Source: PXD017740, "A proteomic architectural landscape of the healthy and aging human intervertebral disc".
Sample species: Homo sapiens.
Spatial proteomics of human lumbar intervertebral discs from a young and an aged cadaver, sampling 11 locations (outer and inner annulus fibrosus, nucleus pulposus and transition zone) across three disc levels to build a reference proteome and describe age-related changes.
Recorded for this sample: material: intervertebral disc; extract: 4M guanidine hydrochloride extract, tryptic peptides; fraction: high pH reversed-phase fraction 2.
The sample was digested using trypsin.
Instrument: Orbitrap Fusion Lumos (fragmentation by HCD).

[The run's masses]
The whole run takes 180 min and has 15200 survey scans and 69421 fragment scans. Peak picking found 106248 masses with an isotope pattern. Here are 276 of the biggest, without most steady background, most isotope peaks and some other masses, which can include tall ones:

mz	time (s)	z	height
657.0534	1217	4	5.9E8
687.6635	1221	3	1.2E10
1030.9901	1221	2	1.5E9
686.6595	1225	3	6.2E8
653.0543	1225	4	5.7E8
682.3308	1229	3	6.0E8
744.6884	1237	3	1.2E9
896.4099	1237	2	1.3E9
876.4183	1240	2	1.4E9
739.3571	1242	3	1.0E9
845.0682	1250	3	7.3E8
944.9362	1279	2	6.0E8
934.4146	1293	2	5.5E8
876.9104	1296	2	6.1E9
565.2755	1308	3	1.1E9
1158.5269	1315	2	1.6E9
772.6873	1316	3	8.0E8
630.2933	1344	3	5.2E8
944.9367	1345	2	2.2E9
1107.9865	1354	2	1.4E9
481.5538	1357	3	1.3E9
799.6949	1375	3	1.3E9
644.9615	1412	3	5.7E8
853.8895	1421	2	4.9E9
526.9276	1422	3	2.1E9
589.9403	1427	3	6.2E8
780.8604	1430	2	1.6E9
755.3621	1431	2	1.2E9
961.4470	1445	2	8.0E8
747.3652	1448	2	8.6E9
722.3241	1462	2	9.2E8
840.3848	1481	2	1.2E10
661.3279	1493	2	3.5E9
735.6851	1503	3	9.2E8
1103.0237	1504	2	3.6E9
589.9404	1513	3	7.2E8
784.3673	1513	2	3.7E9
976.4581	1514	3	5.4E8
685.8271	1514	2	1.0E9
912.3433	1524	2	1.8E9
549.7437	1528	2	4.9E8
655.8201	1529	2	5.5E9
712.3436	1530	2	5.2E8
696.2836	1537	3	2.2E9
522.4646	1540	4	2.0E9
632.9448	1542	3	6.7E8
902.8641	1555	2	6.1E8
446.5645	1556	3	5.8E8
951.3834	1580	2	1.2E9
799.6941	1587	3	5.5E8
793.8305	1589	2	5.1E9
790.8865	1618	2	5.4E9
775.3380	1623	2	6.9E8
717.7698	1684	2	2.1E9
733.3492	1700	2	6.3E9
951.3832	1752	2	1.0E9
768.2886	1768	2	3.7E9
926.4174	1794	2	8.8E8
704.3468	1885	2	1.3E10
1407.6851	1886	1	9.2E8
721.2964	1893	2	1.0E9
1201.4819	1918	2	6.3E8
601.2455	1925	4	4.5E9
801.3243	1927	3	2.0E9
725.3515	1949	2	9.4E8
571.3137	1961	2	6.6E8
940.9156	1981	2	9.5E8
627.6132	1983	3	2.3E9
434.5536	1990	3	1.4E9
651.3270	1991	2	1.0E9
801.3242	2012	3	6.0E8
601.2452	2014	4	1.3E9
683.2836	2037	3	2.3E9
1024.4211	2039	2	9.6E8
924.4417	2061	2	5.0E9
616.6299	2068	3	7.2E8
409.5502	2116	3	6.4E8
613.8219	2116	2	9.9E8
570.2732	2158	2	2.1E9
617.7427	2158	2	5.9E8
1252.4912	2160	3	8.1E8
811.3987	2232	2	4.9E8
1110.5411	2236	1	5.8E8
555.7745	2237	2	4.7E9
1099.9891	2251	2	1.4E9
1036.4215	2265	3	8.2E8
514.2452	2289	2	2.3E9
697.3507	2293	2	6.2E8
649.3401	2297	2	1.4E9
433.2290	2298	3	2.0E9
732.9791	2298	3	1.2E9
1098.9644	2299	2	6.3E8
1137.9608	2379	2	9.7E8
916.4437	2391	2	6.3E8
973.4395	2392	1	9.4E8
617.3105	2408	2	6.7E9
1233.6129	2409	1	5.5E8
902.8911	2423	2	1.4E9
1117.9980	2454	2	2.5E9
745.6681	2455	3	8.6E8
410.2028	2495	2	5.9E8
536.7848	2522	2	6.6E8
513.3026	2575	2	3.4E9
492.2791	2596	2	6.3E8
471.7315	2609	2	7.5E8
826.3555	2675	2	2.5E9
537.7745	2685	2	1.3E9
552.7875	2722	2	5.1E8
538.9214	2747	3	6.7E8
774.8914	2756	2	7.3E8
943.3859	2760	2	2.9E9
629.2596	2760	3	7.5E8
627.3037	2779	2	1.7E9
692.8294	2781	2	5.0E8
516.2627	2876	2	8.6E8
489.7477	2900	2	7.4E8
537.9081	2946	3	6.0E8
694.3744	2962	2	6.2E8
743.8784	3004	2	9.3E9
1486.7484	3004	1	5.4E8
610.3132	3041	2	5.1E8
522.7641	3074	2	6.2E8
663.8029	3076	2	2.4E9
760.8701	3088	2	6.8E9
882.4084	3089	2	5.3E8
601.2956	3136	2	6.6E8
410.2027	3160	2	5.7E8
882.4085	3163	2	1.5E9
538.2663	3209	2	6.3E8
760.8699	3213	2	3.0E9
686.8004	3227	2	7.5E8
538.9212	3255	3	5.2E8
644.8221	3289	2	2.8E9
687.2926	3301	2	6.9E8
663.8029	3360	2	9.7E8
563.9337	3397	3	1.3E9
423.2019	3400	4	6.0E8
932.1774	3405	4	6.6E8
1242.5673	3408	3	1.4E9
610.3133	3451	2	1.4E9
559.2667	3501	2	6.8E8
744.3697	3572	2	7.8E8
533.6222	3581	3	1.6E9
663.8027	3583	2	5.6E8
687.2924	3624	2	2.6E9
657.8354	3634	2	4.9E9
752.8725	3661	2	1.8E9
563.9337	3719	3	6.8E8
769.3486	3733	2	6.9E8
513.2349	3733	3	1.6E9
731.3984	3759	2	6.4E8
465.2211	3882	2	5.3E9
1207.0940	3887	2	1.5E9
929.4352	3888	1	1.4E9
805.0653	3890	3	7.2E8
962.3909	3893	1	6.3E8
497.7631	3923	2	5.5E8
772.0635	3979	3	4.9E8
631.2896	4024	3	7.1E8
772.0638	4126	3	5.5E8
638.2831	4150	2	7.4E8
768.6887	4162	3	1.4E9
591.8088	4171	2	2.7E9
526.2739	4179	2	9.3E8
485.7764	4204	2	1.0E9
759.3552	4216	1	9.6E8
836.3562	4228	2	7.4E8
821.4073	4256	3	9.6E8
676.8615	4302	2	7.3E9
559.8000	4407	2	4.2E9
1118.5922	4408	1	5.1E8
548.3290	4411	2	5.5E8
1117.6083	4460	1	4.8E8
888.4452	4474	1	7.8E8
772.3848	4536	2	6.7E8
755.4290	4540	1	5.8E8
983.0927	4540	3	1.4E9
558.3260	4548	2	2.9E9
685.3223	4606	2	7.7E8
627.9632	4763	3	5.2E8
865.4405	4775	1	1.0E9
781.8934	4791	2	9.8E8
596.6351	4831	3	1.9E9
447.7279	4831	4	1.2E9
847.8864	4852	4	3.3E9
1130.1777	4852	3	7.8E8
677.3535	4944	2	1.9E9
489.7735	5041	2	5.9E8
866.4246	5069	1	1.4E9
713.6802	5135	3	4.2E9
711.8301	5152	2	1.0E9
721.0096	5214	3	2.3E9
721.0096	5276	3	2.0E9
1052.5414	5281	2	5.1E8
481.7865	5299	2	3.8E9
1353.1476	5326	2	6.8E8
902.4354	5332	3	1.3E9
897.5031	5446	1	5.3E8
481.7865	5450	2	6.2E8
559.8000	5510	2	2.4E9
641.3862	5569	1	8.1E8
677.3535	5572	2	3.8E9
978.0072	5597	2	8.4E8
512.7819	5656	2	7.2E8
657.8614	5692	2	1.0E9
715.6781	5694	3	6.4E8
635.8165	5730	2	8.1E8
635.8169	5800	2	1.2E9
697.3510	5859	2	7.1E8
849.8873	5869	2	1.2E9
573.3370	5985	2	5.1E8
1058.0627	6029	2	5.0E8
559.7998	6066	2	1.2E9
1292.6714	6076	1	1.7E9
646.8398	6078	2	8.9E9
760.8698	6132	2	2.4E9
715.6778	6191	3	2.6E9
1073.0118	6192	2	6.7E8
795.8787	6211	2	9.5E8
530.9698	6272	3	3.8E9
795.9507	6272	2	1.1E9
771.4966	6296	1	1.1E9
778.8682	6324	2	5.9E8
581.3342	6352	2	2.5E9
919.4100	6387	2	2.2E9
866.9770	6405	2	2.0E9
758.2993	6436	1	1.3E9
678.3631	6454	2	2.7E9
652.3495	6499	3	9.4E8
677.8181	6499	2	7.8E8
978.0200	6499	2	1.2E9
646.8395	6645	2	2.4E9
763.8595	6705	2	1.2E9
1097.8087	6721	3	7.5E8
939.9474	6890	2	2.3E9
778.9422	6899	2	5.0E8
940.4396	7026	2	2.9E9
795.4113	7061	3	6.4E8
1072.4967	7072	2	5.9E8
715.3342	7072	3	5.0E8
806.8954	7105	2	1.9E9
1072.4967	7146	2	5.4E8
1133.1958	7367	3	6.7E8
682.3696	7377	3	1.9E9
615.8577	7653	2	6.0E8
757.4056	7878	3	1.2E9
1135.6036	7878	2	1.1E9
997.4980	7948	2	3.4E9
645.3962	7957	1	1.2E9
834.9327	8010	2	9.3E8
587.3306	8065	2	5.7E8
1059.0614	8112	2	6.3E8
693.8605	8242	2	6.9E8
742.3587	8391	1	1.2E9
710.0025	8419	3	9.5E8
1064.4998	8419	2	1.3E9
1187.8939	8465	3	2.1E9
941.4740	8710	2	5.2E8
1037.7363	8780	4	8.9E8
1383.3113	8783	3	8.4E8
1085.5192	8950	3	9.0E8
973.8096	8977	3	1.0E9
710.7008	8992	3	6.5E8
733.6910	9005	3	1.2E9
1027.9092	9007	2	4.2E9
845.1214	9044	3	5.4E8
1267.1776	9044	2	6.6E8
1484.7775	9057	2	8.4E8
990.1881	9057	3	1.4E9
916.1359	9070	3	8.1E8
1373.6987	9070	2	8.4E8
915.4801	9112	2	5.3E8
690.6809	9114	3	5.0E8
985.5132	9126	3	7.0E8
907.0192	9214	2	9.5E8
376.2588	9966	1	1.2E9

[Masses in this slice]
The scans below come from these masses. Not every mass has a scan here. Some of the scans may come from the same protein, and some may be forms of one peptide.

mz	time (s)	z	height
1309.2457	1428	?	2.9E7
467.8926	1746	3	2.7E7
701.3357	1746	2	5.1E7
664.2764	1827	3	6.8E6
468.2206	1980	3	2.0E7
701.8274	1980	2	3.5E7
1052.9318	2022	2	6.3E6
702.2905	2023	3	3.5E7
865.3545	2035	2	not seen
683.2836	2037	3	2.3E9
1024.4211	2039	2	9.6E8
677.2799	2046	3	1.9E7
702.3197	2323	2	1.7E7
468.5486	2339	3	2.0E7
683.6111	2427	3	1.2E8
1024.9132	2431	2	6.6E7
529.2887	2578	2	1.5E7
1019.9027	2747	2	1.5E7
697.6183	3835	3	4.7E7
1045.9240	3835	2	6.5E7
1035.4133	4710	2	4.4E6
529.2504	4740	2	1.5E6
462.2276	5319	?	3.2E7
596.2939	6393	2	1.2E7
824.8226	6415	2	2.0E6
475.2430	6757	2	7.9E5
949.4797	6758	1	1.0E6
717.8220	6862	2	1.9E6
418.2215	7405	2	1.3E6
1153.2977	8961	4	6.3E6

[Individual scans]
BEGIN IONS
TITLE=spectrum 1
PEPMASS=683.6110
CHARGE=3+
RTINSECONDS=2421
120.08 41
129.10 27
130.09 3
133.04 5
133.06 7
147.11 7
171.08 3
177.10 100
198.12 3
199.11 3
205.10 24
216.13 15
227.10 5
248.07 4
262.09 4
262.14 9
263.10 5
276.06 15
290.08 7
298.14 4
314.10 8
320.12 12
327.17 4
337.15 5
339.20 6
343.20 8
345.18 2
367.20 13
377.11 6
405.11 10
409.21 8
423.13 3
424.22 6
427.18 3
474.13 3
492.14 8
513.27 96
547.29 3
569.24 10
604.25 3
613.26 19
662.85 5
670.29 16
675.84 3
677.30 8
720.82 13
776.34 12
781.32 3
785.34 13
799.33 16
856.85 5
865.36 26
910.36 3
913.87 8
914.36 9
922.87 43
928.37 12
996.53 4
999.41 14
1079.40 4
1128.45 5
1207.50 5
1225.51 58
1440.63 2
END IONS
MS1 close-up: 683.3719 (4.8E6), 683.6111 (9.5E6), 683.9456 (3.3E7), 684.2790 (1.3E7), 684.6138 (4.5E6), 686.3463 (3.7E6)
Annotation: 147.11 y1, 262.14 y2, 409.21 y3, 569.24 y4, 670.29 y5, 799.33 y6, 928.37 y7, 999.41 y8, 1128.45 y9, 1225.51 y10, 613.26 y10++, 677.30 y11++, 1440.63 y12, 720.82 y12++, 785.34 y13++, 865.36 y14++, 922.87 y15++, 205.10 b2, 320.12 b3, 129.10 y1-H2O, 130.09 y1-NH3, 781.32 y6-H2O, 910.36 y7-H2O, 1207.50 y10-H2O, 604.25 y10-H2O++, 776.34 y13-H2O++, 856.85 y14-NH3++, 913.87 y15-H2O++, 914.36 y15-NH3++, 177.10 a2, 198.12 int SK-H2O, 199.11 int PE-CO, 216.13 int SK, 227.10 int PE, 248.07 int N[Deamidated]C[Carbamidomethyl]-CO, 262.09 int TC[Carbamidomethyl], 263.10 int FN[Deamidated], 276.06 int N[Deamidated]C[Carbamidomethyl], 290.08 int C[Carbamidomethyl]E, 298.14 int PEA, 327.17 int ESK-H2O, 345.18 int ESK, 377.11 int C[Carbamidomethyl]ES, 405.11 int N[Deamidated]C[Carbamidomethyl]E, 423.13 int FN[Deamidated]C[Carbamidomethyl], 427.18 int PEAE, 492.14 int N[Deamidated]C[Carbamidomethyl]ES, 120.08 immonium F, 133.04 immonium C(cam)
Ranking:
- GFN[Deamidated]C[Carbamidomethyl]ESKPEAEETC[Carbamidomethyl]FDK - almost certain

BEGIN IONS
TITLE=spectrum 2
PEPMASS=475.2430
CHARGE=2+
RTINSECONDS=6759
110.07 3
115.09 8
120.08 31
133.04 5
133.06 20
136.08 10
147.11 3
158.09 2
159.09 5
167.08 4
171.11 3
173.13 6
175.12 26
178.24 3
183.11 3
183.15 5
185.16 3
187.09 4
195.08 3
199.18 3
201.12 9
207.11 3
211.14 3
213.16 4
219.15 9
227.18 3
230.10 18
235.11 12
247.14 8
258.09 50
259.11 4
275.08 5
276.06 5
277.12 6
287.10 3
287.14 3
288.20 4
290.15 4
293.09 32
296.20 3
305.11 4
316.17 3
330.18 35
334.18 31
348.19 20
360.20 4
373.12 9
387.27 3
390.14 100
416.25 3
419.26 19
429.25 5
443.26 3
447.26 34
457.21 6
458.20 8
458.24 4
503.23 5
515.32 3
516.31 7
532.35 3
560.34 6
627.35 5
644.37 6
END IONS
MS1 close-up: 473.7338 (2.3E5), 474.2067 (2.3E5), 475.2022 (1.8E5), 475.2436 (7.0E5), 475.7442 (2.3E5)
Annotation: 133.06 y1, 293.09 y2, 390.14 y3, 503.23 y4, 201.12 b2, 348.19 b3, 447.26 b4, 560.34 b5, 275.08 y2-H2O, 276.06 y2-NH3, 373.12 y3-NH3, 183.11 b2-H2O, 330.18 b3-H2O, 429.25 b4-H2O, 173.13 a2, 419.26 a4, 532.35 a5, 183.15 int IP-CO, 185.16 int VI-CO, 207.11 int SF-CO, 211.14 int IP, 213.16 int VI, 219.15 int FV-CO, 230.10 int PC[Carbamidomethyl]-CO, 235.11 int SF, 247.14 int FV, 258.09 int PC[Carbamidomethyl], 316.17 int SFV-H2O, 334.18 int SFV, 120.08 immonium F, 133.04 immonium C(cam)
Ranking:
- ISFVIPC[Carbamidomethyl]N - almost certain

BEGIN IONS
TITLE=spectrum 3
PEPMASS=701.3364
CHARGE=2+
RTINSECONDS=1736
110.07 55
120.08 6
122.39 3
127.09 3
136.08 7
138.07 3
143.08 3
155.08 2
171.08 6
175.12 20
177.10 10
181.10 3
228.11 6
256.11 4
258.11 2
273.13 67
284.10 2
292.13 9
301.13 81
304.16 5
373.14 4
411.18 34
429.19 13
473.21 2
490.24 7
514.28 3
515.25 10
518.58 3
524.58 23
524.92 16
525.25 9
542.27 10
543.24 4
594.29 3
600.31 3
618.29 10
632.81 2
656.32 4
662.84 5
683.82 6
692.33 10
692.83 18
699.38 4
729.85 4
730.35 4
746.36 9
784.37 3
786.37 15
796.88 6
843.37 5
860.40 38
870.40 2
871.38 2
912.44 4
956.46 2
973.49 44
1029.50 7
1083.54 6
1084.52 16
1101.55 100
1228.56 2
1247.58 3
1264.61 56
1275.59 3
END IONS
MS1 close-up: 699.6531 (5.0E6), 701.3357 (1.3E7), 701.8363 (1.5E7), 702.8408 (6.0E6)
Annotation: 175.12 y1, 304.16 y2, 490.24 y3, 746.36 y5, 860.40 y6, 973.49 y7, 1101.55 y8, 1264.61 y9, 632.81 y9++, 301.13 b2, 429.19 b3, 542.27 b4, 656.32 b5, 784.37 b6, 912.44 b7, 473.21 y3-NH3, 843.37 y6-NH3, 956.46 y7-NH3, 1083.54 y8-H2O, 1084.52 y8-NH3, 1247.58 y9-NH3, 411.18 b3-H2O, 525.25 b4-NH3, 273.13 a2, 514.28 a4, 692.33 parent-H2O++, 692.83 parent-NH3++, 292.13 int YQ, 110.07 immonium H, 136.08 immonium Y
Ranking:
- HYQINQQWER - almost certain

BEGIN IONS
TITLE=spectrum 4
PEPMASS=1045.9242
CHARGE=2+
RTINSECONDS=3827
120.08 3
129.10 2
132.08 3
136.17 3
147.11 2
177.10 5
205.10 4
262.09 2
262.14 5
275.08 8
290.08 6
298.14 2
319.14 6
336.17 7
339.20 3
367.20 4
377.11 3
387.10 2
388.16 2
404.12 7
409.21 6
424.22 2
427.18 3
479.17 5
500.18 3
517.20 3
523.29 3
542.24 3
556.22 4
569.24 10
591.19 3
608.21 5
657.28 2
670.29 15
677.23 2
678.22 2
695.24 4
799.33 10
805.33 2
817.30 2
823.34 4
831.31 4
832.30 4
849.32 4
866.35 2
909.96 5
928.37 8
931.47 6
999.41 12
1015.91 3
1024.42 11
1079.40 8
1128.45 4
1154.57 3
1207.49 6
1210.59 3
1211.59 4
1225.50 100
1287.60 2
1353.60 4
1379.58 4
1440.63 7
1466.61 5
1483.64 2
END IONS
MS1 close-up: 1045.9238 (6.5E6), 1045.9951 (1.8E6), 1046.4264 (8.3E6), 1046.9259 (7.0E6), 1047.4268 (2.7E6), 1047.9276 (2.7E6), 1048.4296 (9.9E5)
Compared with scan 1, the neutral mass is about 42.02 Da heavier. Recurring here: that scan's y3, y4, y5, y6, y7, y8, y9 and y10.
Annotation: 147.11 y1, 262.14 y2, 409.21 y3, 569.24 y4, 670.29 y5, 799.33 y6, 928.37 y7, 999.41 y8, 1128.45 y9, 1225.50 y10, 1483.64 y12, 205.10 b2, 319.14 b3, 479.17 b4, 608.21 b5, 695.24 b6, 866.35 b7, 129.10 y1-H2O, 1207.49 y10-H2O, 1379.58 y11-NH3, 1466.61 y12-NH3, 591.19 b5-NH3, 677.23 b6-H2O, 678.22 b6-NH3, 849.32 b7-NH3, 177.10 a2, 262.09 int TC[Carbamidomethyl], 275.08 int NC[Carbamidomethyl], 290.08 int C[Carbamidomethyl]E, 298.14 int PEA, 377.11 int C[Carbamidomethyl]ES, 404.12 int NC[Carbamidomethyl]E, 427.18 int PEAE, 556.22 int PEAEE, 657.28 int PEAEET, 120.08 immonium F
Ranking:
- GFNC[Carbamidomethyl]ESK[Carbamyl]PEAEETC[Carbamidomethyl]FDK - highly likely

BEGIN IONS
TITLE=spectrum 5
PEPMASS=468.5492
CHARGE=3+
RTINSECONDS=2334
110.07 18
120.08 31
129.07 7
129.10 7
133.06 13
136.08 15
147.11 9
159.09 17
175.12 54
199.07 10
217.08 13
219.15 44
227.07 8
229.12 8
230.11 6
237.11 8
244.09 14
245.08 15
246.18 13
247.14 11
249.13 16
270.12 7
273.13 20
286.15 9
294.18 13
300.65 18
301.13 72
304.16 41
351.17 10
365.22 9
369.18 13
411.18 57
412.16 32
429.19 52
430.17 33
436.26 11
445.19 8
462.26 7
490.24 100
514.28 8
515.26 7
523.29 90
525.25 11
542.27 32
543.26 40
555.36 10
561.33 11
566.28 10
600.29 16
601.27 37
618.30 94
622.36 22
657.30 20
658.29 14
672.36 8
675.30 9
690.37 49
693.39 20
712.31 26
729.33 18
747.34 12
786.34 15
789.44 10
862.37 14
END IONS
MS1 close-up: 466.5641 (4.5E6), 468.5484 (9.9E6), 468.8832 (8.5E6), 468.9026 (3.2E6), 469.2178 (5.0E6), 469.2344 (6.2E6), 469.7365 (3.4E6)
Relative to scan 3, this peptide measures about 1.97 Da heavier. Shared peaks include that scan's b2, b3, b4, y1, y2 and y3. Shifted by that mass: that scan's b6 to 786.34, y6 to 862.37.
Annotation: 175.12 y1, 304.16 y2, 490.24 y3, 618.30 y4, 747.34 y5, 862.37 y6, 301.13 b2, 429.19 b3, 542.27 b4, 657.30 b5, 786.34 b6, 286.15 y2-H2O, 237.11 y3-NH3++, 600.29 y4-H2O, 601.27 y4-NH3, 300.65 y4-H2O++, 729.33 y5-H2O, 543.26 y8-H2O++, 411.18 b3-H2O, 412.16 b3-NH3, 525.25 b4-NH3, 273.13 a2, 514.28 a4, 217.08 int N[Deamidated]Q[Deamidated]-CO, 229.12 int IN[Deamidated], 245.08 int N[Deamidated]Q[Deamidated], 110.07 immonium H, 136.08 immonium Y, 159.09 immonium W
Ranking:
- HYQIN[Deamidated]Q[Deamidated]QWER - almost certain

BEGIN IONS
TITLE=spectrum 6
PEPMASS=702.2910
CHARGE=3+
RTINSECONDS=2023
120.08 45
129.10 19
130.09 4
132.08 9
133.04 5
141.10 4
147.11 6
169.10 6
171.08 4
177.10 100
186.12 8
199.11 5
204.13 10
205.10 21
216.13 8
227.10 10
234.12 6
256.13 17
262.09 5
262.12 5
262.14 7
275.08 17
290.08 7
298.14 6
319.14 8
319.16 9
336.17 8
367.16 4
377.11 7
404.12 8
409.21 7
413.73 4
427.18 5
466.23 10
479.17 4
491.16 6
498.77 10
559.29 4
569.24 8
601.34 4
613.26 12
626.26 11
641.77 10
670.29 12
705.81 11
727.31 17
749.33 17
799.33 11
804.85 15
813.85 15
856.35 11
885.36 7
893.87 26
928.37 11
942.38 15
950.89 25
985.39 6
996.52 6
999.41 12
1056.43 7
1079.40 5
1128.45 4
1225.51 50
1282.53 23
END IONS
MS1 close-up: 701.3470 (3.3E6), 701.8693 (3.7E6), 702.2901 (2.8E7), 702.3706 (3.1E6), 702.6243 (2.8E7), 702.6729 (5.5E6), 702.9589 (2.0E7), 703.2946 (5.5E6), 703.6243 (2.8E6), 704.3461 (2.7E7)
Against scan 4, this peptide measures about 14.02 Da heavier. The peaks in common include that scan's y3, y4, y5, y6, y7, y8, y9 and y10.
Annotation: 147.11 y1, 262.14 y2, 409.21 y3, 569.24 y4, 670.29 y5, 799.33 y6, 928.37 y7, 999.41 y8, 1128.45 y9, 1225.51 y10, 613.26 y10++, 705.81 y11++, 749.33 y12++, 813.85 y13++, 893.87 y14++, 950.89 y15++, 205.10 b2, 319.14 b3, 479.17 b4, 129.10 y1-H2O, 130.09 y1-NH3, 804.85 y13-H2O++, 885.36 y14-NH3++, 942.38 y15-NH3++, 177.10 a2, 199.11 int PE-CO, 227.10 int PE, 234.12 int FN-CO, 262.09 int TC[Carbamidomethyl], 262.12 int FN, 275.08 int NC[Carbamidomethyl], 290.08 int C[Carbamidomethyl]E, 298.14 int PEA, 377.11 int C[Carbamidomethyl]ES, 404.12 int NC[Carbamidomethyl]E, 427.18 int PEAE, 491.16 int NC[Carbamidomethyl]ES, 120.08 immonium F, 133.04 immonium C(cam)
Ranking:
- GFNC[Carbamidomethyl]ESK[Carbamidomethyl]PEAEETC[Carbamidomethyl]FDK - more likely than not

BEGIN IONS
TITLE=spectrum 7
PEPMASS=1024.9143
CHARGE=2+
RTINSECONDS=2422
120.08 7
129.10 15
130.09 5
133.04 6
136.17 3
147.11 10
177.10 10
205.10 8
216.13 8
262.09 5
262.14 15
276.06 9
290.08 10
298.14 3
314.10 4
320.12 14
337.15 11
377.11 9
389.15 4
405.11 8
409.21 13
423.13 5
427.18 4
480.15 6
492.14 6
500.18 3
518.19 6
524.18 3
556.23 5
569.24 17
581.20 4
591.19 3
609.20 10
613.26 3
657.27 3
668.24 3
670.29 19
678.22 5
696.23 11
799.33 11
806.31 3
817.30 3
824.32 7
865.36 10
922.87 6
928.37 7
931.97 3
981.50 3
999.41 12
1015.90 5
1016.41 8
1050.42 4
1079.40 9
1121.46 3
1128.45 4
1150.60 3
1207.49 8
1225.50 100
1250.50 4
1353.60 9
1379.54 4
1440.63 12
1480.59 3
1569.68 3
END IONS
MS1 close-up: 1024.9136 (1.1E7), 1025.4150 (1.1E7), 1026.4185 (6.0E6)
The same neutral mass as scan 1, in a different charge state and at about the same time. Recurring here: scan 1's y7, y8, y9, y10, y10++, y12, y14++ and y15++.
Annotation: 147.11 y1, 262.14 y2, 409.21 y3, 569.24 y4, 670.29 y5, 799.33 y6, 928.37 y7, 999.41 y8, 1128.45 y9, 1225.50 y10, 613.26 y10++, 1353.60 y11, 1440.63 y12, 1569.68 y13, 865.36 y14++, 922.87 y15++, 205.10 b2, 320.12 b3, 480.15 b4, 609.20 b5, 696.23 b6, 824.32 b7, 1050.42 b9, 1121.46 b10, 1250.50 b11, 1379.54 b12, 1480.59 b13, 129.10 y1-H2O, 130.09 y1-NH3, 1207.49 y10-H2O, 591.19 b5-H2O, 678.22 b6-H2O, 806.31 b7-H2O, 177.10 a2, 581.20 a5, 668.24 a6, 1015.90 parent-H2O++, 1016.41 parent-NH3++, 216.13 int SK, 262.09 int TC[Carbamidomethyl], 276.06 int N[Deamidated]C[Carbamidomethyl], 290.08 int C[Carbamidomethyl]E, 298.14 int PEA, 377.11 int C[Carbamidomethyl]ES, 405.11 int N[Deamidated]C[Carbamidomethyl]E, 423.13 int FN[Deamidated]C[Carbamidomethyl], 427.18 int PEAE, 492.14 int N[Deamidated]C[Carbamidomethyl]ES, 524.18 int TC[Carbamidomethyl]FD, 556.23 int PEAEE, 657.27 int PEAEET, 120.08 immonium F, 133.04 immonium C(cam)
Ranking:
- GFN[Deamidated]C[Carbamidomethyl]ESKPEAEETC[Carbamidomethyl]FDK - almost certain

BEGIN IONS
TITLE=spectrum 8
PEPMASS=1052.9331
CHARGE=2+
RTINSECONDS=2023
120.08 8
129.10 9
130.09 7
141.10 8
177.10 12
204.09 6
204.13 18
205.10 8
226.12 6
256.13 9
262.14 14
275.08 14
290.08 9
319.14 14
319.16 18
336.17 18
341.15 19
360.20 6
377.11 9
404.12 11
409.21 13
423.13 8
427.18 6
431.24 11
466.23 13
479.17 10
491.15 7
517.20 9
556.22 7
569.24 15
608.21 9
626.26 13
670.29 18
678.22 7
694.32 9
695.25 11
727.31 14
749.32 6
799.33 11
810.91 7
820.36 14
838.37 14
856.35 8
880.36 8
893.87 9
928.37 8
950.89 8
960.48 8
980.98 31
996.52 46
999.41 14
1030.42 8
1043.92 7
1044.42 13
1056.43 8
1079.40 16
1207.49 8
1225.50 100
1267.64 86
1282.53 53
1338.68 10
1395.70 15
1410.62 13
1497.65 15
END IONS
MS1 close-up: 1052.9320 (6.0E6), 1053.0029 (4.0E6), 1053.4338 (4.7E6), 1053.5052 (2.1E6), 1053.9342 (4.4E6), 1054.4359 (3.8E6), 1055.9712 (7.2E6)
Compared with scan 4, this peptide measures about 14.02 Da heavier. Recurring here: that scan's y2, y3, y4, y5, y6, y7, y8 and y10. Shifted by that mass: that scan's b7 to 880.36, y12 to 1497.65.
Annotation: 262.14 y2, 409.21 y3, 569.24 y4, 670.29 y5, 799.33 y6, 928.37 y7, 999.41 y8, 1225.50 y10, 1410.62 y11, 1497.65 y12, 749.32 y12++, 893.87 y14++, 950.89 y15++, 205.10 b2, 319.14 b3, 479.17 b4, 608.21 b5, 695.25 b6, 880.36 b7, 129.10 y1-H2O, 130.09 y1-NH3, 1207.49 y10-H2O, 678.22 b6-NH3, 177.10 a2, 1044.42 parent-NH3++, 377.11 int C[Carbamidomethyl]ES, 404.12 int NC[Carbamidomethyl]E, 423.13 int C[Carbamidomethyl]FD, 427.18 int PEAE, 491.15 int NC[Carbamidomethyl]ES, 556.22 int PEAEE, 120.08 immonium F
Ranking:
- GFNC[Carbamidomethyl]ESK[Carbamidomethyl]PEAEETC[Carbamidomethyl]FDK - highly likely

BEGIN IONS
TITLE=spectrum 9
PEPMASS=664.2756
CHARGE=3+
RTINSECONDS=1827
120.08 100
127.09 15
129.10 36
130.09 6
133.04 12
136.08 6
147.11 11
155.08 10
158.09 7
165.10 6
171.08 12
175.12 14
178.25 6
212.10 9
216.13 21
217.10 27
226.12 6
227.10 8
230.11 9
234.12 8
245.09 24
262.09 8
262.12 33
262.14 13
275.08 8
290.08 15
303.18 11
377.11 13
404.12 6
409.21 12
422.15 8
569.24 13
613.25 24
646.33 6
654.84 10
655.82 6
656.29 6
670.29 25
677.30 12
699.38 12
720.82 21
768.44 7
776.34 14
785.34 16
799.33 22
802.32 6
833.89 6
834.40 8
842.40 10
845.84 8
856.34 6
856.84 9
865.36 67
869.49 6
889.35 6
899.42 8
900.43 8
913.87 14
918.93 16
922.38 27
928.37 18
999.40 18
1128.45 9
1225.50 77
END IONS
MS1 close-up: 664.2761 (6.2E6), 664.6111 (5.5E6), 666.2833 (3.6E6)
Compared with scan 8, the neutral mass is about 114.05 Da lighter. Recurring here: scan 8's y2, y3, y4, y5, y6, y7, y8 and y10.
Annotation: 147.11 y1, 262.14 y2, 409.21 y3, 569.24 y4, 670.29 y5, 799.33 y6, 928.37 y7, 999.40 y8, 1128.45 y9, 1225.50 y10, 613.25 y10++, 677.30 y11++, 720.82 y12++, 785.34 y13++, 922.38 y15++, 262.12 b2, 422.15 b3, 129.10 y1-H2O, 130.09 y1-NH3, 776.34 y13-H2O++, 245.09 b2-NH3, 856.34 b14-H2O++, 234.12 a2, 216.13 int SK, 227.10 int PE, 262.09 int TC[Carbamidomethyl], 275.08 int NC[Carbamidomethyl], 290.08 int C[Carbamidomethyl]E, 377.11 int C[Carbamidomethyl]ES, 404.12 int NC[Carbamidomethyl]E, 120.08 immonium F, 133.04 immonium C(cam), 856.84 b14-H2O++ 13C
Ranking:
- FNC[Carbamidomethyl]ESKPEAEETC[Carbamidomethyl]FDK - almost certain

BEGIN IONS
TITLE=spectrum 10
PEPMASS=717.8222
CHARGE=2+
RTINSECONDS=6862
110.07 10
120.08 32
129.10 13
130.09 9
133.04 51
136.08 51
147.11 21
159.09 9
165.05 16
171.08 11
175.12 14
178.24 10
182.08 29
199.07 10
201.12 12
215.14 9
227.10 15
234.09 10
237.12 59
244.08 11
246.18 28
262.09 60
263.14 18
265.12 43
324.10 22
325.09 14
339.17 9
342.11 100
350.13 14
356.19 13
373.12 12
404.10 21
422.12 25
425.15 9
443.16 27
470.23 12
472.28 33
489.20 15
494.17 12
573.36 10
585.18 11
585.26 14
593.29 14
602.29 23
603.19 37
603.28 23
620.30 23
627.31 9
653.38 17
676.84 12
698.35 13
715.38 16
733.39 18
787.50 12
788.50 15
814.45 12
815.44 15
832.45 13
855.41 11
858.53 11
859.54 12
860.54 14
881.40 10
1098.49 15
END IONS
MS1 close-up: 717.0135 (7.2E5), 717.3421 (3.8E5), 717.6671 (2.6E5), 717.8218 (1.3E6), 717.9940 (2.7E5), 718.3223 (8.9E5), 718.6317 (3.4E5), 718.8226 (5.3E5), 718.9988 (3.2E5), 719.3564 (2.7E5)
Annotation: 182.08 y1, 342.11 y2, 443.16 y3, 603.19 y4, 265.12 b2, 620.30 b6, 733.39 b7, 832.45 b8, 324.10 y2-H2O, 425.15 y3-H2O, 585.18 y4-H2O, 602.29 b6-H2O, 603.28 b6-NH3, 715.38 b7-H2O, 814.45 b8-H2O, 815.44 b8-NH3, 237.12 a2, 356.19 int LGNA, 404.10 int C[Carbamidomethyl]TC[Carbamidomethyl]-H2O, 422.12 int C[Carbamidomethyl]TC[Carbamidomethyl], 133.04 immonium C(cam), 136.08 immonium Y
Ranking:
- TYLGNALVC[Carbamidomethyl]TC[Carbamidomethyl]Y - almost certain

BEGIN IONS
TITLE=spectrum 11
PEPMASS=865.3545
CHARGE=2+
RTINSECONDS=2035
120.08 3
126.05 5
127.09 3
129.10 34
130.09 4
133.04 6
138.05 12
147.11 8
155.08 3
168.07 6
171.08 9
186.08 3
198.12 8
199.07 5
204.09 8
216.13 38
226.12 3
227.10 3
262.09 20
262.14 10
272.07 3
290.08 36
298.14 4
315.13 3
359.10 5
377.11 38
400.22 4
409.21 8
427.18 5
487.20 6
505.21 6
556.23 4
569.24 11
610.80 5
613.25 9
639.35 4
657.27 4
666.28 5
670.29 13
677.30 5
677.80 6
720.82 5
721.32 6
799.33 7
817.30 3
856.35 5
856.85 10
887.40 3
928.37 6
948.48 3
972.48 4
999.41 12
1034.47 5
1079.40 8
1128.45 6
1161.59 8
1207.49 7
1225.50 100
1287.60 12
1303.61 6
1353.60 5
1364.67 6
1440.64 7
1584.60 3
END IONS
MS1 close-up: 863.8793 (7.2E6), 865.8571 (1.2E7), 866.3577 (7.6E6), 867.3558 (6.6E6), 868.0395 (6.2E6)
Compared with scan 9, the neutral mass is about 261.11 Da lighter. Recurring here: scan 9's y6, y7, y8, y9, y10, y10++, y11++ and y12++.
Annotation: 147.11 y1, 262.14 y2, 409.21 y3, 569.24 y4, 670.29 y5, 799.33 y6, 928.37 y7, 999.41 y8, 1128.45 y9, 1225.50 y10, 613.25 y10++, 1353.60 y11, 677.30 y11++, 1440.64 y12, 720.82 y12++, 290.08 b2, 377.11 b3, 505.21 b4, 129.10 y1-H2O, 130.09 y1-NH3, 1207.49 y10-H2O, 272.07 b2-H2O, 359.10 b3-H2O, 487.20 b4-H2O, 133.04 a1, 262.09 a2, 856.35 parent-H2O++, 856.85 parent-NH3++, 198.12 int SK-H2O, 216.13 int SK, 227.10 int PE, 298.14 int PEA, 427.18 int PEAE, 556.23 int PEAEE, 657.27 int PEAEET, 120.08 immonium F, 677.80 y11++ 13C, 721.32 y12++ 13C
Ranking:
- C[Carbamidomethyl]ESKPEAEETC[Carbamidomethyl]FDK - almost certain

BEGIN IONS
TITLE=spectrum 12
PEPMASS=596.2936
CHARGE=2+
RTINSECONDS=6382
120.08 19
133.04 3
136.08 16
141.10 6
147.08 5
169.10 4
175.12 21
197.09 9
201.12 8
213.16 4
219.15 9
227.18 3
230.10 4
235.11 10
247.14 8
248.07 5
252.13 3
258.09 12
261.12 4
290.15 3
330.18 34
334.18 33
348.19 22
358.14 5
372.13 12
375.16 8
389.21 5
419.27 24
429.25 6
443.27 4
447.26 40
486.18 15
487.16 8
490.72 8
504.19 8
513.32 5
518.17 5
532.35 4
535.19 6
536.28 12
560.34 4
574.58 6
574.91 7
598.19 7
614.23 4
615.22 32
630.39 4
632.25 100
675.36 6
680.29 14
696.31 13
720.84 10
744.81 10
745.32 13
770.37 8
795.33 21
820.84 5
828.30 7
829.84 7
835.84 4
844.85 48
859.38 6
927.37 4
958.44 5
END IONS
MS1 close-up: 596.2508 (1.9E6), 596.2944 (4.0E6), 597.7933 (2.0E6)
Relative to scan 2, the neutral mass is about 242.10 Da heavier. The peaks in common include that scan's b2, b3, b4 and b5. Moved by the same mass: that scan's y1 to 375.16 (y3 here), y2 to 535.19 (y4 here), y3 to 632.25 (y5 here).
Annotation: 147.08 y1, 261.12 y2, 375.16 y3, 535.19 y4, 632.25 y5, 201.12 b2, 348.19 b3, 447.26 b4, 560.34 b5, 358.14 y3-NH3, 518.17 y4-NH3, 615.22 y5-NH3, 330.18 b3-H2O, 429.25 b4-H2O, 419.27 a4, 532.35 a5, 213.16 int VI, 219.15 int FV-CO, 230.10 int PC[Carbamidomethyl]-CO, 235.11 int SF, 247.14 int FV, 258.09 int PC[Carbamidomethyl], 334.18 int SFV, 372.13 int PC[Carbamidomethyl]N, 486.18 int PC[Carbamidomethyl]NN, 120.08 immonium F, 133.04 immonium C(cam)
Ranking:
- ISFVIPC[Carbamidomethyl]NNQ - almost certain

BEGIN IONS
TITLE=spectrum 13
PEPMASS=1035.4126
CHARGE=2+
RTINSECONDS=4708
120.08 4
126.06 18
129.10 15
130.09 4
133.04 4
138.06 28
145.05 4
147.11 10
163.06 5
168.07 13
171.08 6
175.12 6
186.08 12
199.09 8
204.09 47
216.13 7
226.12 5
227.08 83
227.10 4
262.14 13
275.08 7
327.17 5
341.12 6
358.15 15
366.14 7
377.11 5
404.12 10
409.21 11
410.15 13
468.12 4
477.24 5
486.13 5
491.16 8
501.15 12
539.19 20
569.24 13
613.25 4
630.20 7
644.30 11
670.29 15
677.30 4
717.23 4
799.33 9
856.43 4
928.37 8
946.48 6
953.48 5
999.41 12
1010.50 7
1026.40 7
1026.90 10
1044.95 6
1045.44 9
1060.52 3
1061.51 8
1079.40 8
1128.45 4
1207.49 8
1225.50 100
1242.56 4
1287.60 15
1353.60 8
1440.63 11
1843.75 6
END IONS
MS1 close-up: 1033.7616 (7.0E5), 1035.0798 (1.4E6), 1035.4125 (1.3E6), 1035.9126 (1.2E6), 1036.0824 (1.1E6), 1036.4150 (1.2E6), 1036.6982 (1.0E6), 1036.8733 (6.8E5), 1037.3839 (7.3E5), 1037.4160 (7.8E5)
Annotation: none made
Ranking: unknown

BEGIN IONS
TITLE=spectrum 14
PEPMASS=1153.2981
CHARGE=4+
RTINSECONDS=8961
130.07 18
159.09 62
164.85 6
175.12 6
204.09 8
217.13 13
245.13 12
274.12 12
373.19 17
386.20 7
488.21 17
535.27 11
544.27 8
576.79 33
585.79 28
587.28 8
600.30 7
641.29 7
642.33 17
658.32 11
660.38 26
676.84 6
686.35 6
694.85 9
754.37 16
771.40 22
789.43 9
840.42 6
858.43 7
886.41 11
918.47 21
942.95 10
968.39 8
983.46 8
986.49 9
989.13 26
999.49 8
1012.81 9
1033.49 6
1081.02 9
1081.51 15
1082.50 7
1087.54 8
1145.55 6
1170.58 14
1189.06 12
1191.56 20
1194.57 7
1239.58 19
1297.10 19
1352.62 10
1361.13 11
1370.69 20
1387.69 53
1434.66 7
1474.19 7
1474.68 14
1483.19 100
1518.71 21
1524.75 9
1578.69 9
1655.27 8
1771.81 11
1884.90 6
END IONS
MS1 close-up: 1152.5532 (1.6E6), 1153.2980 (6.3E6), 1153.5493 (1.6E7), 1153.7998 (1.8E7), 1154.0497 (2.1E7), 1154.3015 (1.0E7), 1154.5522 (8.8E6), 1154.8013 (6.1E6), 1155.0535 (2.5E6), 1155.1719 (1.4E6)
Annotation: 175.12 y1, 660.38 y5, 789.43 y6, 918.47 y7, 1033.49 y8, 1191.56 y10, 1387.69 y12, 1524.75 y13, 1771.81 y15, 886.41 y15++, 1884.90 y16, 942.95 y16++, 999.49 y17++, 1081.02 y18++, 1145.55 y19++, 1189.06 y20++, 1239.58 y21++, 1297.10 y22++, 1361.13 y23++, 1434.66 y24++, 1483.19 y25++, 989.13 y25+++, 1518.71 y26++, 1012.81 y26+++, 1655.27 y28++, 587.28 b5, 658.32 b6, 771.40 b7, 386.20 b7++, 858.43 b8, 986.49 b9, 1087.54 b10, 544.27 b10++, 694.85 b13++, 1352.62 y23-NH3++, 1474.19 y25-H2O++, 1474.68 y25-NH3++, 641.29 b6-NH3, 754.37 b7-NH3, 840.42 b8-H2O, 535.27 b10-H2O++, 1170.58 b11-H2O, 585.79 b11-H2O++, 642.33 b12-H2O++, 1370.69 b13-H2O, 686.35 b13-NH3++, 217.13 int PF-CO, 245.13 int PF, 274.12 int SW, 373.19 int PFQ, 488.21 int PFQD, 159.09 immonium W
Ranking:
- [Carbamyl]-KTGQEALSQTTISWAPFQDTSEYIISC[Carbamidomethyl]HPVGTDEEPLQFR - more likely than not
- K[Carbamyl]TGQEALSQTTISWAPFQDTSEYIISC[Carbamidomethyl]HPVGTDEEPLQFR - less likely

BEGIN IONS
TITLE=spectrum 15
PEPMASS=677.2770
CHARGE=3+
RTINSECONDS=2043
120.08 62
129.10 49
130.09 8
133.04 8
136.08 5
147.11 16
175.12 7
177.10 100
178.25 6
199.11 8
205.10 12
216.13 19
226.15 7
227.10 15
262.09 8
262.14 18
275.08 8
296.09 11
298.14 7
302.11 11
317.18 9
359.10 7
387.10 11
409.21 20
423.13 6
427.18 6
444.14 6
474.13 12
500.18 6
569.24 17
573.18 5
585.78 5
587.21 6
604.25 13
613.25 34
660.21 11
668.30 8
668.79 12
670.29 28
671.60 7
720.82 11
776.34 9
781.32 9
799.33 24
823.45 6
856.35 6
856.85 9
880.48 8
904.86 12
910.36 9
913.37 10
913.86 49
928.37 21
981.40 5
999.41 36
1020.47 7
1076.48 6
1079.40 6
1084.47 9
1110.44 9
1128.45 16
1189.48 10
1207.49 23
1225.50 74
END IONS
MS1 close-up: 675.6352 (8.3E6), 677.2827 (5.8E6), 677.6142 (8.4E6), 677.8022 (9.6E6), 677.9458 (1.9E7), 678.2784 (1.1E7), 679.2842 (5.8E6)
Annotation: none made
Ranking: no confident match

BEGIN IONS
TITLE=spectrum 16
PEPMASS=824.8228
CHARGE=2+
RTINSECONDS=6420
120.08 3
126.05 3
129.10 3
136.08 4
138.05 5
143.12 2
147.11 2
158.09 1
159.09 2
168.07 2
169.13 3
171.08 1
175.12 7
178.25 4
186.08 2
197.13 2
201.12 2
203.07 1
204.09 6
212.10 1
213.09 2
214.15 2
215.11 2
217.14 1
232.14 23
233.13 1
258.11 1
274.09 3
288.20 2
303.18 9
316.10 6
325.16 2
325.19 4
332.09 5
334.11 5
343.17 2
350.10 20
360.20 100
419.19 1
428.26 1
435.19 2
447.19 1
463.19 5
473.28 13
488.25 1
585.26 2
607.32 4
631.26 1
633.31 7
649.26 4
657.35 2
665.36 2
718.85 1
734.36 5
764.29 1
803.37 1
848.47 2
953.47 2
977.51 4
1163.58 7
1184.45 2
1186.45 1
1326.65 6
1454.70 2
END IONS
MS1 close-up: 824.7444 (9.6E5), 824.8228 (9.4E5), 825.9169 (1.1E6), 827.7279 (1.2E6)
Annotation: 175.12 y1, 232.14 y2, 303.18 y3, 360.20 y4, 473.28 y5, 1186.45 y10, 203.07 b2, 350.10 b3, 463.19 b4, 649.26 b5, 764.29 b6, 158.09 y1-NH3, 215.11 y2-NH3, 343.17 y4-NH3, 332.09 b3-H2O, 585.26 b5-CH4SO, 631.26 b5-H2O, 435.19 a4, 159.09 immonium W
Ranking:
- DSM[Oxidation]IWDC[Carbamidomethyl]TC[Trioxidation]IGAGR - highly likely

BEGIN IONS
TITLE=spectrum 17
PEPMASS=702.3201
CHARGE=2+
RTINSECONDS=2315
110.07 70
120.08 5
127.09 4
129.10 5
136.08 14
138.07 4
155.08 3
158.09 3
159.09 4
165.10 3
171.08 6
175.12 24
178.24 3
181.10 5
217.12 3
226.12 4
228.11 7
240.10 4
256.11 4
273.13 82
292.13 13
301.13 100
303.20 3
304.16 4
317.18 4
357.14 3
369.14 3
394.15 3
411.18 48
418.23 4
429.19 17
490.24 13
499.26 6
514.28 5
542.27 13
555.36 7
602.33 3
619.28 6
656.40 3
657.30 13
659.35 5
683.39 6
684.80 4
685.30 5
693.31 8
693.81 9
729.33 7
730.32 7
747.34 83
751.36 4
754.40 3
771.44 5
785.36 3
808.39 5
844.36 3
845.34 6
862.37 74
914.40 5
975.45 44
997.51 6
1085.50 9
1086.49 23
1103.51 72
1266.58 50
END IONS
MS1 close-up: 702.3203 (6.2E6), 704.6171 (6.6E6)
Same neutral mass as scan 5, in a different charge state and at about the same time. A modification may sit on another residue here, which would move the fragments between the two sites. The peaks in common include that scan's b3, b4, b5, y1, y2, y3, y5 and y6.
Annotation: 175.12 y1, 304.16 y2, 490.24 y3, 619.28 y4, 747.34 y5, 862.37 y6, 975.45 y7, 1103.51 y8, 1266.58 y9, 301.13 b2, 429.19 b3, 542.27 b4, 657.30 b5, 785.36 b6, 914.40 b7, 158.09 y1-NH3, 729.33 y5-H2O, 730.32 y5-NH3, 844.36 y6-H2O, 845.34 y6-NH3, 1085.50 y8-H2O, 1086.49 y8-NH3, 411.18 b3-H2O, 273.13 a2, 514.28 a4, 693.31 parent-H2O++, 693.81 parent-NH3++, 292.13 int YQ, 110.07 immonium H, 136.08 immonium Y, 159.09 immonium W
Ranking:
- HYQIN[Deamidated]QQ[Deamidated]WER - almost certain

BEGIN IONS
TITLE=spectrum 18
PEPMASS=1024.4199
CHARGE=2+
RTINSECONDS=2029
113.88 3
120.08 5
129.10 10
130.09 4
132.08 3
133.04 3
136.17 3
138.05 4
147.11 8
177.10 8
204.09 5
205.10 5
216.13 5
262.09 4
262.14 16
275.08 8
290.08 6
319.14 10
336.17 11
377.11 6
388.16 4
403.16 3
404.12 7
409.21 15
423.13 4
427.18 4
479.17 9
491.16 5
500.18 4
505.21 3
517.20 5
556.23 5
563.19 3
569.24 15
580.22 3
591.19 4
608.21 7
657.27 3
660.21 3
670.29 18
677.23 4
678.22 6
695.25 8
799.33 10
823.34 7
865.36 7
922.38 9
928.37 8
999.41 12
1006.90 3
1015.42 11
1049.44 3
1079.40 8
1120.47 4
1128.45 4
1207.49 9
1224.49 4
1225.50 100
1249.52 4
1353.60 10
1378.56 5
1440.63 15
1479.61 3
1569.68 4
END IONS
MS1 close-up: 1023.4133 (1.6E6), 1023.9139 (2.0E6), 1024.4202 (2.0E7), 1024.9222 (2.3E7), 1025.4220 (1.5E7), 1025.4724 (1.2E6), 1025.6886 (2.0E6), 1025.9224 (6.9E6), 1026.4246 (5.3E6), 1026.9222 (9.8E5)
Against scan 8, this peptide measures about 57.03 Da lighter. Shared peaks include scan 8's y2, y3, y4, y5, y6, y7, y8 and y10. Shifted by that mass, divided by the ion's charge: that scan's b7 to 823.34, y11 to 1353.60, y12 to 1440.63, y14++ to 865.36, y15++ to 922.38.
Annotation: 147.11 y1, 262.14 y2, 409.21 y3, 569.24 y4, 670.29 y5, 799.33 y6, 928.37 y7, 999.41 y8, 1128.45 y9, 1225.50 y10, 1353.60 y11, 1440.63 y12, 1569.68 y13, 865.36 y14++, 922.38 y15++, 205.10 b2, 319.14 b3, 479.17 b4, 608.21 b5, 695.25 b6, 823.34 b7, 1049.44 b9, 1120.47 b10, 1249.52 b11, 1378.56 b12, 1479.61 b13, 129.10 y1-H2O, 130.09 y1-NH3, 1207.49 y10-H2O, 591.19 b5-NH3, 677.23 b6-H2O, 678.22 b6-NH3, 177.10 a2, 580.22 a5, 1015.42 parent-H2O++, 216.13 int SK, 262.09 int TC[Carbamidomethyl], 275.08 int NC[Carbamidomethyl], 290.08 int C[Carbamidomethyl]E, 377.11 int C[Carbamidomethyl]ES, 404.12 int NC[Carbamidomethyl]E, 423.13 int C[Carbamidomethyl]FD, 427.18 int PEAE, 491.16 int NC[Carbamidomethyl]ES, 505.21 int C[Carbamidomethyl]ESK, 556.23 int PEAEE, 657.27 int PEAEET, 120.08 immonium F, 133.04 immonium C(cam)
Ranking:
- GFNC[Carbamidomethyl]ESKPEAEETC[Carbamidomethyl]FDK - almost certain

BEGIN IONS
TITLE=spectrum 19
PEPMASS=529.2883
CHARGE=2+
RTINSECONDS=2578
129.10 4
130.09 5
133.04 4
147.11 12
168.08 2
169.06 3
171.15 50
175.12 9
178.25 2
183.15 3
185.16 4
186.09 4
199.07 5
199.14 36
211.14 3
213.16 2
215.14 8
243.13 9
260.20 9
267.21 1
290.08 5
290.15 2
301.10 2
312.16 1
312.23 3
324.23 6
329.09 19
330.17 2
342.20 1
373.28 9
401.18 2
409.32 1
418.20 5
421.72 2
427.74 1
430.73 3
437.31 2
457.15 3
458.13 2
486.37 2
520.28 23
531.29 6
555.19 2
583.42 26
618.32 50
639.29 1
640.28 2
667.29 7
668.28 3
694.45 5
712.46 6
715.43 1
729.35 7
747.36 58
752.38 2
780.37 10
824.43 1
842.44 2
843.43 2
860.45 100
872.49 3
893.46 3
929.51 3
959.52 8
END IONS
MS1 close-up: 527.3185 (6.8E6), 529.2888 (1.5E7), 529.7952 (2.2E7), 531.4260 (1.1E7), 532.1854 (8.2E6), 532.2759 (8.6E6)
Annotation: 147.11 y1, 260.20 y2, 373.28 y3, 486.37 y4, 583.42 y5, 712.46 y6, 872.49 y7, 929.51 y8, 186.09 b2, 129.10 y1-H2O, 130.09 y1-NH3, 694.45 y6-H2O, 427.74 y7-H2O++, 168.08 b2-H2O, 169.06 b2-NH3, 329.09 b3-NH3, 457.15 b4-H2O, 458.13 b4-NH3, 555.19 b5-NH3, 667.29 b6-H2O, 668.28 b6-NH3, 780.37 b7-H2O, 893.46 b8-H2O, 520.28 parent-H2O++, 324.23 int PIL, 437.31 int PILI, 133.04 immonium C(cam)
Ranking:
- QGC[Carbamidomethyl]EPILIK - almost certain

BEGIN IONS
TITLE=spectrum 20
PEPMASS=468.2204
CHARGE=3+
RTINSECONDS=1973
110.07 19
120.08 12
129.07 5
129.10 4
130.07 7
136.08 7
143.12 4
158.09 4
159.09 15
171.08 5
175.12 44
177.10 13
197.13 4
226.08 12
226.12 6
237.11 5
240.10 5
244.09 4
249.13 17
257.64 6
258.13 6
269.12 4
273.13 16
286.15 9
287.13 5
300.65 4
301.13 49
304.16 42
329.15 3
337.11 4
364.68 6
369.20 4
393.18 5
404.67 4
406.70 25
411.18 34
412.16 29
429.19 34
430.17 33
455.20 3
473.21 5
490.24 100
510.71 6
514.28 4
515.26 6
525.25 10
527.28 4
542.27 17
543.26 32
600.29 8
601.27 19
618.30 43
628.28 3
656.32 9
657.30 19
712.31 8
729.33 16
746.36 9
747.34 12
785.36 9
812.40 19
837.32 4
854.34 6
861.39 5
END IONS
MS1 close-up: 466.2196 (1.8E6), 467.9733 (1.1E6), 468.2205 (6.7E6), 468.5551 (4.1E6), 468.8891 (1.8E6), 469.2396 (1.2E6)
Compared with scan 17, this peptide measures about 0.99 Da lighter. Shared peaks include that scan's b2, b3, b4, b5, b6, y1, y2 and y3. Moved by the same mass: scan 17's y4 to 618.30, y5 to 746.36, y6 to 861.39.
Annotation: 175.12 y1, 304.16 y2, 490.24 y3, 618.30 y4, 746.36 y5, 861.39 y6, 301.13 b2, 429.19 b3, 542.27 b4, 657.30 b5, 329.15 b5++, 785.36 b6, 393.18 b6++, 158.09 y1-NH3, 286.15 y2-H2O, 287.13 y2-NH3, 473.21 y3-NH3, 237.11 y3-NH3++, 600.29 y4-H2O, 601.27 y4-NH3, 300.65 y4-H2O++, 729.33 y5-NH3, 364.68 y5-H2O++, 543.26 y8-NH3++, 411.18 b3-H2O, 412.16 b3-NH3, 525.25 b4-NH3, 273.13 a2, 514.28 a4, 244.09 int N[Deamidated]Q, 110.07 immonium H, 136.08 immonium Y, 159.09 immonium W
Ranking:
- HYQIN[Deamidated]QQWER - highly likely

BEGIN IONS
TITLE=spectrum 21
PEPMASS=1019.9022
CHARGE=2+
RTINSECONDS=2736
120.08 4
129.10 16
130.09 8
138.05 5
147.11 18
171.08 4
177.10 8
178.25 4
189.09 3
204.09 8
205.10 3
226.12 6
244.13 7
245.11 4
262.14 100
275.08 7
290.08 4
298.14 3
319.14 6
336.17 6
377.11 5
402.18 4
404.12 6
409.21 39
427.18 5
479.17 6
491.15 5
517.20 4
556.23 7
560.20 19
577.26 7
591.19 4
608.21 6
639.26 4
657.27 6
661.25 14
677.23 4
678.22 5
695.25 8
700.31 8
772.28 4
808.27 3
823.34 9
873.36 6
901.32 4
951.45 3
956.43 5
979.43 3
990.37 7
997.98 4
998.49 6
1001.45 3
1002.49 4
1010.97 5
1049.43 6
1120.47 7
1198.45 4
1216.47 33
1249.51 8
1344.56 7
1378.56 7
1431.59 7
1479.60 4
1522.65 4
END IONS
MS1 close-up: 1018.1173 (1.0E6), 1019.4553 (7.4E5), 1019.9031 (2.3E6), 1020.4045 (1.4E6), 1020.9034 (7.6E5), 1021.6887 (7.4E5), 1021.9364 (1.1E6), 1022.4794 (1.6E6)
Against scan 18, this peptide measures about 9.04 Da lighter. The peaks in common include that scan's b9, b10, b11, b12, b13, y1, y2 and y3. Shifted by that mass: scan 18's y4 to 560.20, y5 to 661.25, y8 to 990.37, y10 to 1216.47, y11 to 1344.56.
Annotation: 147.11 y1, 262.14 y2, 409.21 y3, 560.20 y4, 661.25 y5, 990.37 y8, 1216.47 y10, 1344.56 y11, 1431.59 y12, 205.10 b2, 319.14 b3, 479.17 b4, 608.21 b5, 695.25 b6, 823.34 b7, 1049.43 b9, 1120.47 b10, 1249.51 b11, 1378.56 b12, 1479.60 b13, 129.10 y1-H2O, 130.09 y1-NH3, 244.13 y2-H2O, 245.11 y2-NH3, 772.28 y6-H2O, 901.32 y7-H2O, 1198.45 y10-H2O, 591.19 b5-NH3, 677.23 b6-H2O, 678.22 b6-NH3, 177.10 a2, 275.08 int NC[Carbamidomethyl], 290.08 int C[Carbamidomethyl]E, 298.14 int PEA, 377.11 int C[Carbamidomethyl]ES, 404.12 int NC[Carbamidomethyl]E, 427.18 int PEAE, 491.15 int NC[Carbamidomethyl]ES, 556.23 int PEAEE, 657.27 int PEAEET, 120.08 immonium F
Ranking:
- GFNC[Carbamidomethyl]ESKPEAEETC[Trioxidation]FDK - highly likely

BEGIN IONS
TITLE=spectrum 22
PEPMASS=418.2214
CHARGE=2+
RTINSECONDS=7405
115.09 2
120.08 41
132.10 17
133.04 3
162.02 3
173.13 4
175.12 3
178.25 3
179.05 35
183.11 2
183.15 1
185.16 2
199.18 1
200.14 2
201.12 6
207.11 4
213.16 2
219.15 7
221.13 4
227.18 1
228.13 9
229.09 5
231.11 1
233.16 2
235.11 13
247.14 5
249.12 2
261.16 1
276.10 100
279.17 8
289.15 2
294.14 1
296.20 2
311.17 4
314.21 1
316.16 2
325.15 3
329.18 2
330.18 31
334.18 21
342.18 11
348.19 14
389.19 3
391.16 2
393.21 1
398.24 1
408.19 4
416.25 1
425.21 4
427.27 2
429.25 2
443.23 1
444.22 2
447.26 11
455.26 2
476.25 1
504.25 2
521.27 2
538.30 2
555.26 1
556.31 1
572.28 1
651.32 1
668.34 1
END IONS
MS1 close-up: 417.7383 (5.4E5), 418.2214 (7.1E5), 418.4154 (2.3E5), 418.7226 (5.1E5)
Compared with scan 2, the neutral mass is about 114.04 Da lighter. The peaks in common include that scan's b2, b3 and b4. Shifted by that mass: that scan's y2 to 179.05 (y1 here), y3 to 276.10 (y2 here), y4 to 389.19 (y3 here).
Annotation: 179.05 y1, 276.10 y2, 389.19 y3, 201.12 b2, 348.19 b3, 447.26 b4, 183.11 b2-H2O, 330.18 b3-H2O, 429.25 b4-H2O, 173.13 a2, 185.16 int VI-CO, 207.11 int SF-CO, 213.16 int VI, 219.15 int FV-CO, 235.11 int SF, 247.14 int FV, 316.16 int SFV-H2O, 334.18 int SFV, 120.08 immonium F, 133.04 immonium C(cam)
Ranking:
- ISFVIPC[Carbamidomethyl] - highly likely

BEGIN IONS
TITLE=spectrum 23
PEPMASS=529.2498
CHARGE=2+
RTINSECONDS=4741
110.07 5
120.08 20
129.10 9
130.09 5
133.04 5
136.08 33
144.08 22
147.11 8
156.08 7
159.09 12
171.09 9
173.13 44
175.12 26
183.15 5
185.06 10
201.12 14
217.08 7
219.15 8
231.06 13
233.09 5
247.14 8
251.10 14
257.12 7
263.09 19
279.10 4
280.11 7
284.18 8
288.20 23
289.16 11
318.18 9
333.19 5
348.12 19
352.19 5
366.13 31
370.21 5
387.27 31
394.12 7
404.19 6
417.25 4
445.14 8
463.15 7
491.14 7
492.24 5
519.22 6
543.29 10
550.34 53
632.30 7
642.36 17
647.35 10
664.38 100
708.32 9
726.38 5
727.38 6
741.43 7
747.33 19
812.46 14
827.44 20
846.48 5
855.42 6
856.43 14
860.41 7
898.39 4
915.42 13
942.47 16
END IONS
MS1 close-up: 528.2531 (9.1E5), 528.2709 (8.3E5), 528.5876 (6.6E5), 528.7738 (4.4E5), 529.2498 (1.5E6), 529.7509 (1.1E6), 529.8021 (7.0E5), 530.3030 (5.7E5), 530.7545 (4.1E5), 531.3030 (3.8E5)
Annotation: 175.12 y1, 288.20 y2, 387.27 y3, 550.34 y4, 664.38 y5, 827.44 y6, 942.47 y7, 231.06 b2, 394.12 b3, 647.35 y5-NH3, 491.14 b4-NH3, 366.13 a3, 251.10 int N[Deamidated]Y-CO, 279.10 int N[Deamidated]Y, 136.08 immonium Y
Ranking:
- N[Deamidated]N[Deamidated]YNYVIR - almost certain

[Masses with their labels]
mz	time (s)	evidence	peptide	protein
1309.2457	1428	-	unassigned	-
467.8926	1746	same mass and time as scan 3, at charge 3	HYQINQQWER	FN1
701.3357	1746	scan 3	HYQINQQWER	FN1
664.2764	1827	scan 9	FNC[Carbamidomethyl]ESKPEAEETC[Carbamidomethyl]FDK	FN1
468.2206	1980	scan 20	HYQIN[Deamidated]QQWER	FN1
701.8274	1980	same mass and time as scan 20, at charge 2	HYQIN[Deamidated]QQWER	FN1
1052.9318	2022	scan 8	GFNC[Carbamidomethyl]ESK[Carbamidomethyl]PEAEETC[Carbamidomethyl]FDK	FN1
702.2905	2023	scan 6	GFNC[Carbamidomethyl]ESK[Carbamidomethyl]PEAEETC[Carbamidomethyl]FDK (uncertain)	FN1, if the peptide is right
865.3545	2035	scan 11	C[Carbamidomethyl]ESKPEAEETC[Carbamidomethyl]FDK	FN1
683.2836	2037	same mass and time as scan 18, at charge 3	GFNC[Carbamidomethyl]ESKPEAEETC[Carbamidomethyl]FDK	FN1
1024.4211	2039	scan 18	GFNC[Carbamidomethyl]ESKPEAEETC[Carbamidomethyl]FDK	FN1
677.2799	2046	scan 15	unassigned	-
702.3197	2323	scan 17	HYQIN[Deamidated]QQ[Deamidated]WER	FN1
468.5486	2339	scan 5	HYQIN[Deamidated]Q[Deamidated]QWER	FN1
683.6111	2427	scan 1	GFN[Deamidated]C[Carbamidomethyl]ESKPEAEETC[Carbamidomethyl]FDK	FN1
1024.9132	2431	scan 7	GFN[Deamidated]C[Carbamidomethyl]ESKPEAEETC[Carbamidomethyl]FDK	FN1
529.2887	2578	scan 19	QGC[Carbamidomethyl]EPILIK	FRZB
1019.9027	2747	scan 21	GFNC[Carbamidomethyl]ESKPEAEETC[Trioxidation]FDK	FN1
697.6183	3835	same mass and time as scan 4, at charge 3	GFNC[Carbamidomethyl]ESK[Carbamyl]PEAEETC[Carbamidomethyl]FDK	FN1
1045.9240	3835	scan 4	GFNC[Carbamidomethyl]ESK[Carbamyl]PEAEETC[Carbamidomethyl]FDK	FN1
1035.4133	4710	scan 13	unassigned	-
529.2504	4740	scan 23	N[Deamidated]N[Deamidated]YNYVIR	FRZB
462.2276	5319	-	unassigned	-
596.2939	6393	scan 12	ISFVIPC[Carbamidomethyl]NNQ	SCRG1
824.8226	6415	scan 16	DSM[Oxidation]IWDC[Carbamidomethyl]TC[Trioxidation]IGAGR	FN1
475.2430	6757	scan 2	ISFVIPC[Carbamidomethyl]N	SCRG1
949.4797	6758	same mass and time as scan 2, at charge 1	ISFVIPC[Carbamidomethyl]N	SCRG1
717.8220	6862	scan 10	TYLGNALVC[Carbamidomethyl]TC[Carbamidomethyl]Y	FN1
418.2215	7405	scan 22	ISFVIPC[Carbamidomethyl]	SCRG1
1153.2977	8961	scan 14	[Carbamyl]-KTGQEALSQTTISWAPFQDTSEYIISC[Carbamidomethyl]HPVGTDEEPLQFR (uncertain)	a variant or close relative of FN1, if the peptide is right

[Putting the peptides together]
- Scans 1, 3, 4, 5, 7, 8, 9, 10, 11, 16, 17, 18, 20 and 21: 6 peptides of Fibronectin (FN1, P02751). These scans cover residues 58-79, 84-100 and 117-130 of its 2477 residues. Scans 6 and 14 may belong here too.
- Scans 2, 12 and 22: 3 peptides of Scrapie-responsive protein 1 (SCRG1, O75711). These scans cover residues 89-98 of its 98 residues.
- Scans 19 and 23: 2 peptides of Secreted frizzled-related protein 3 (FRZB, Q92765). These scans cover residues 117-125 and 193-200 of its 325 residues.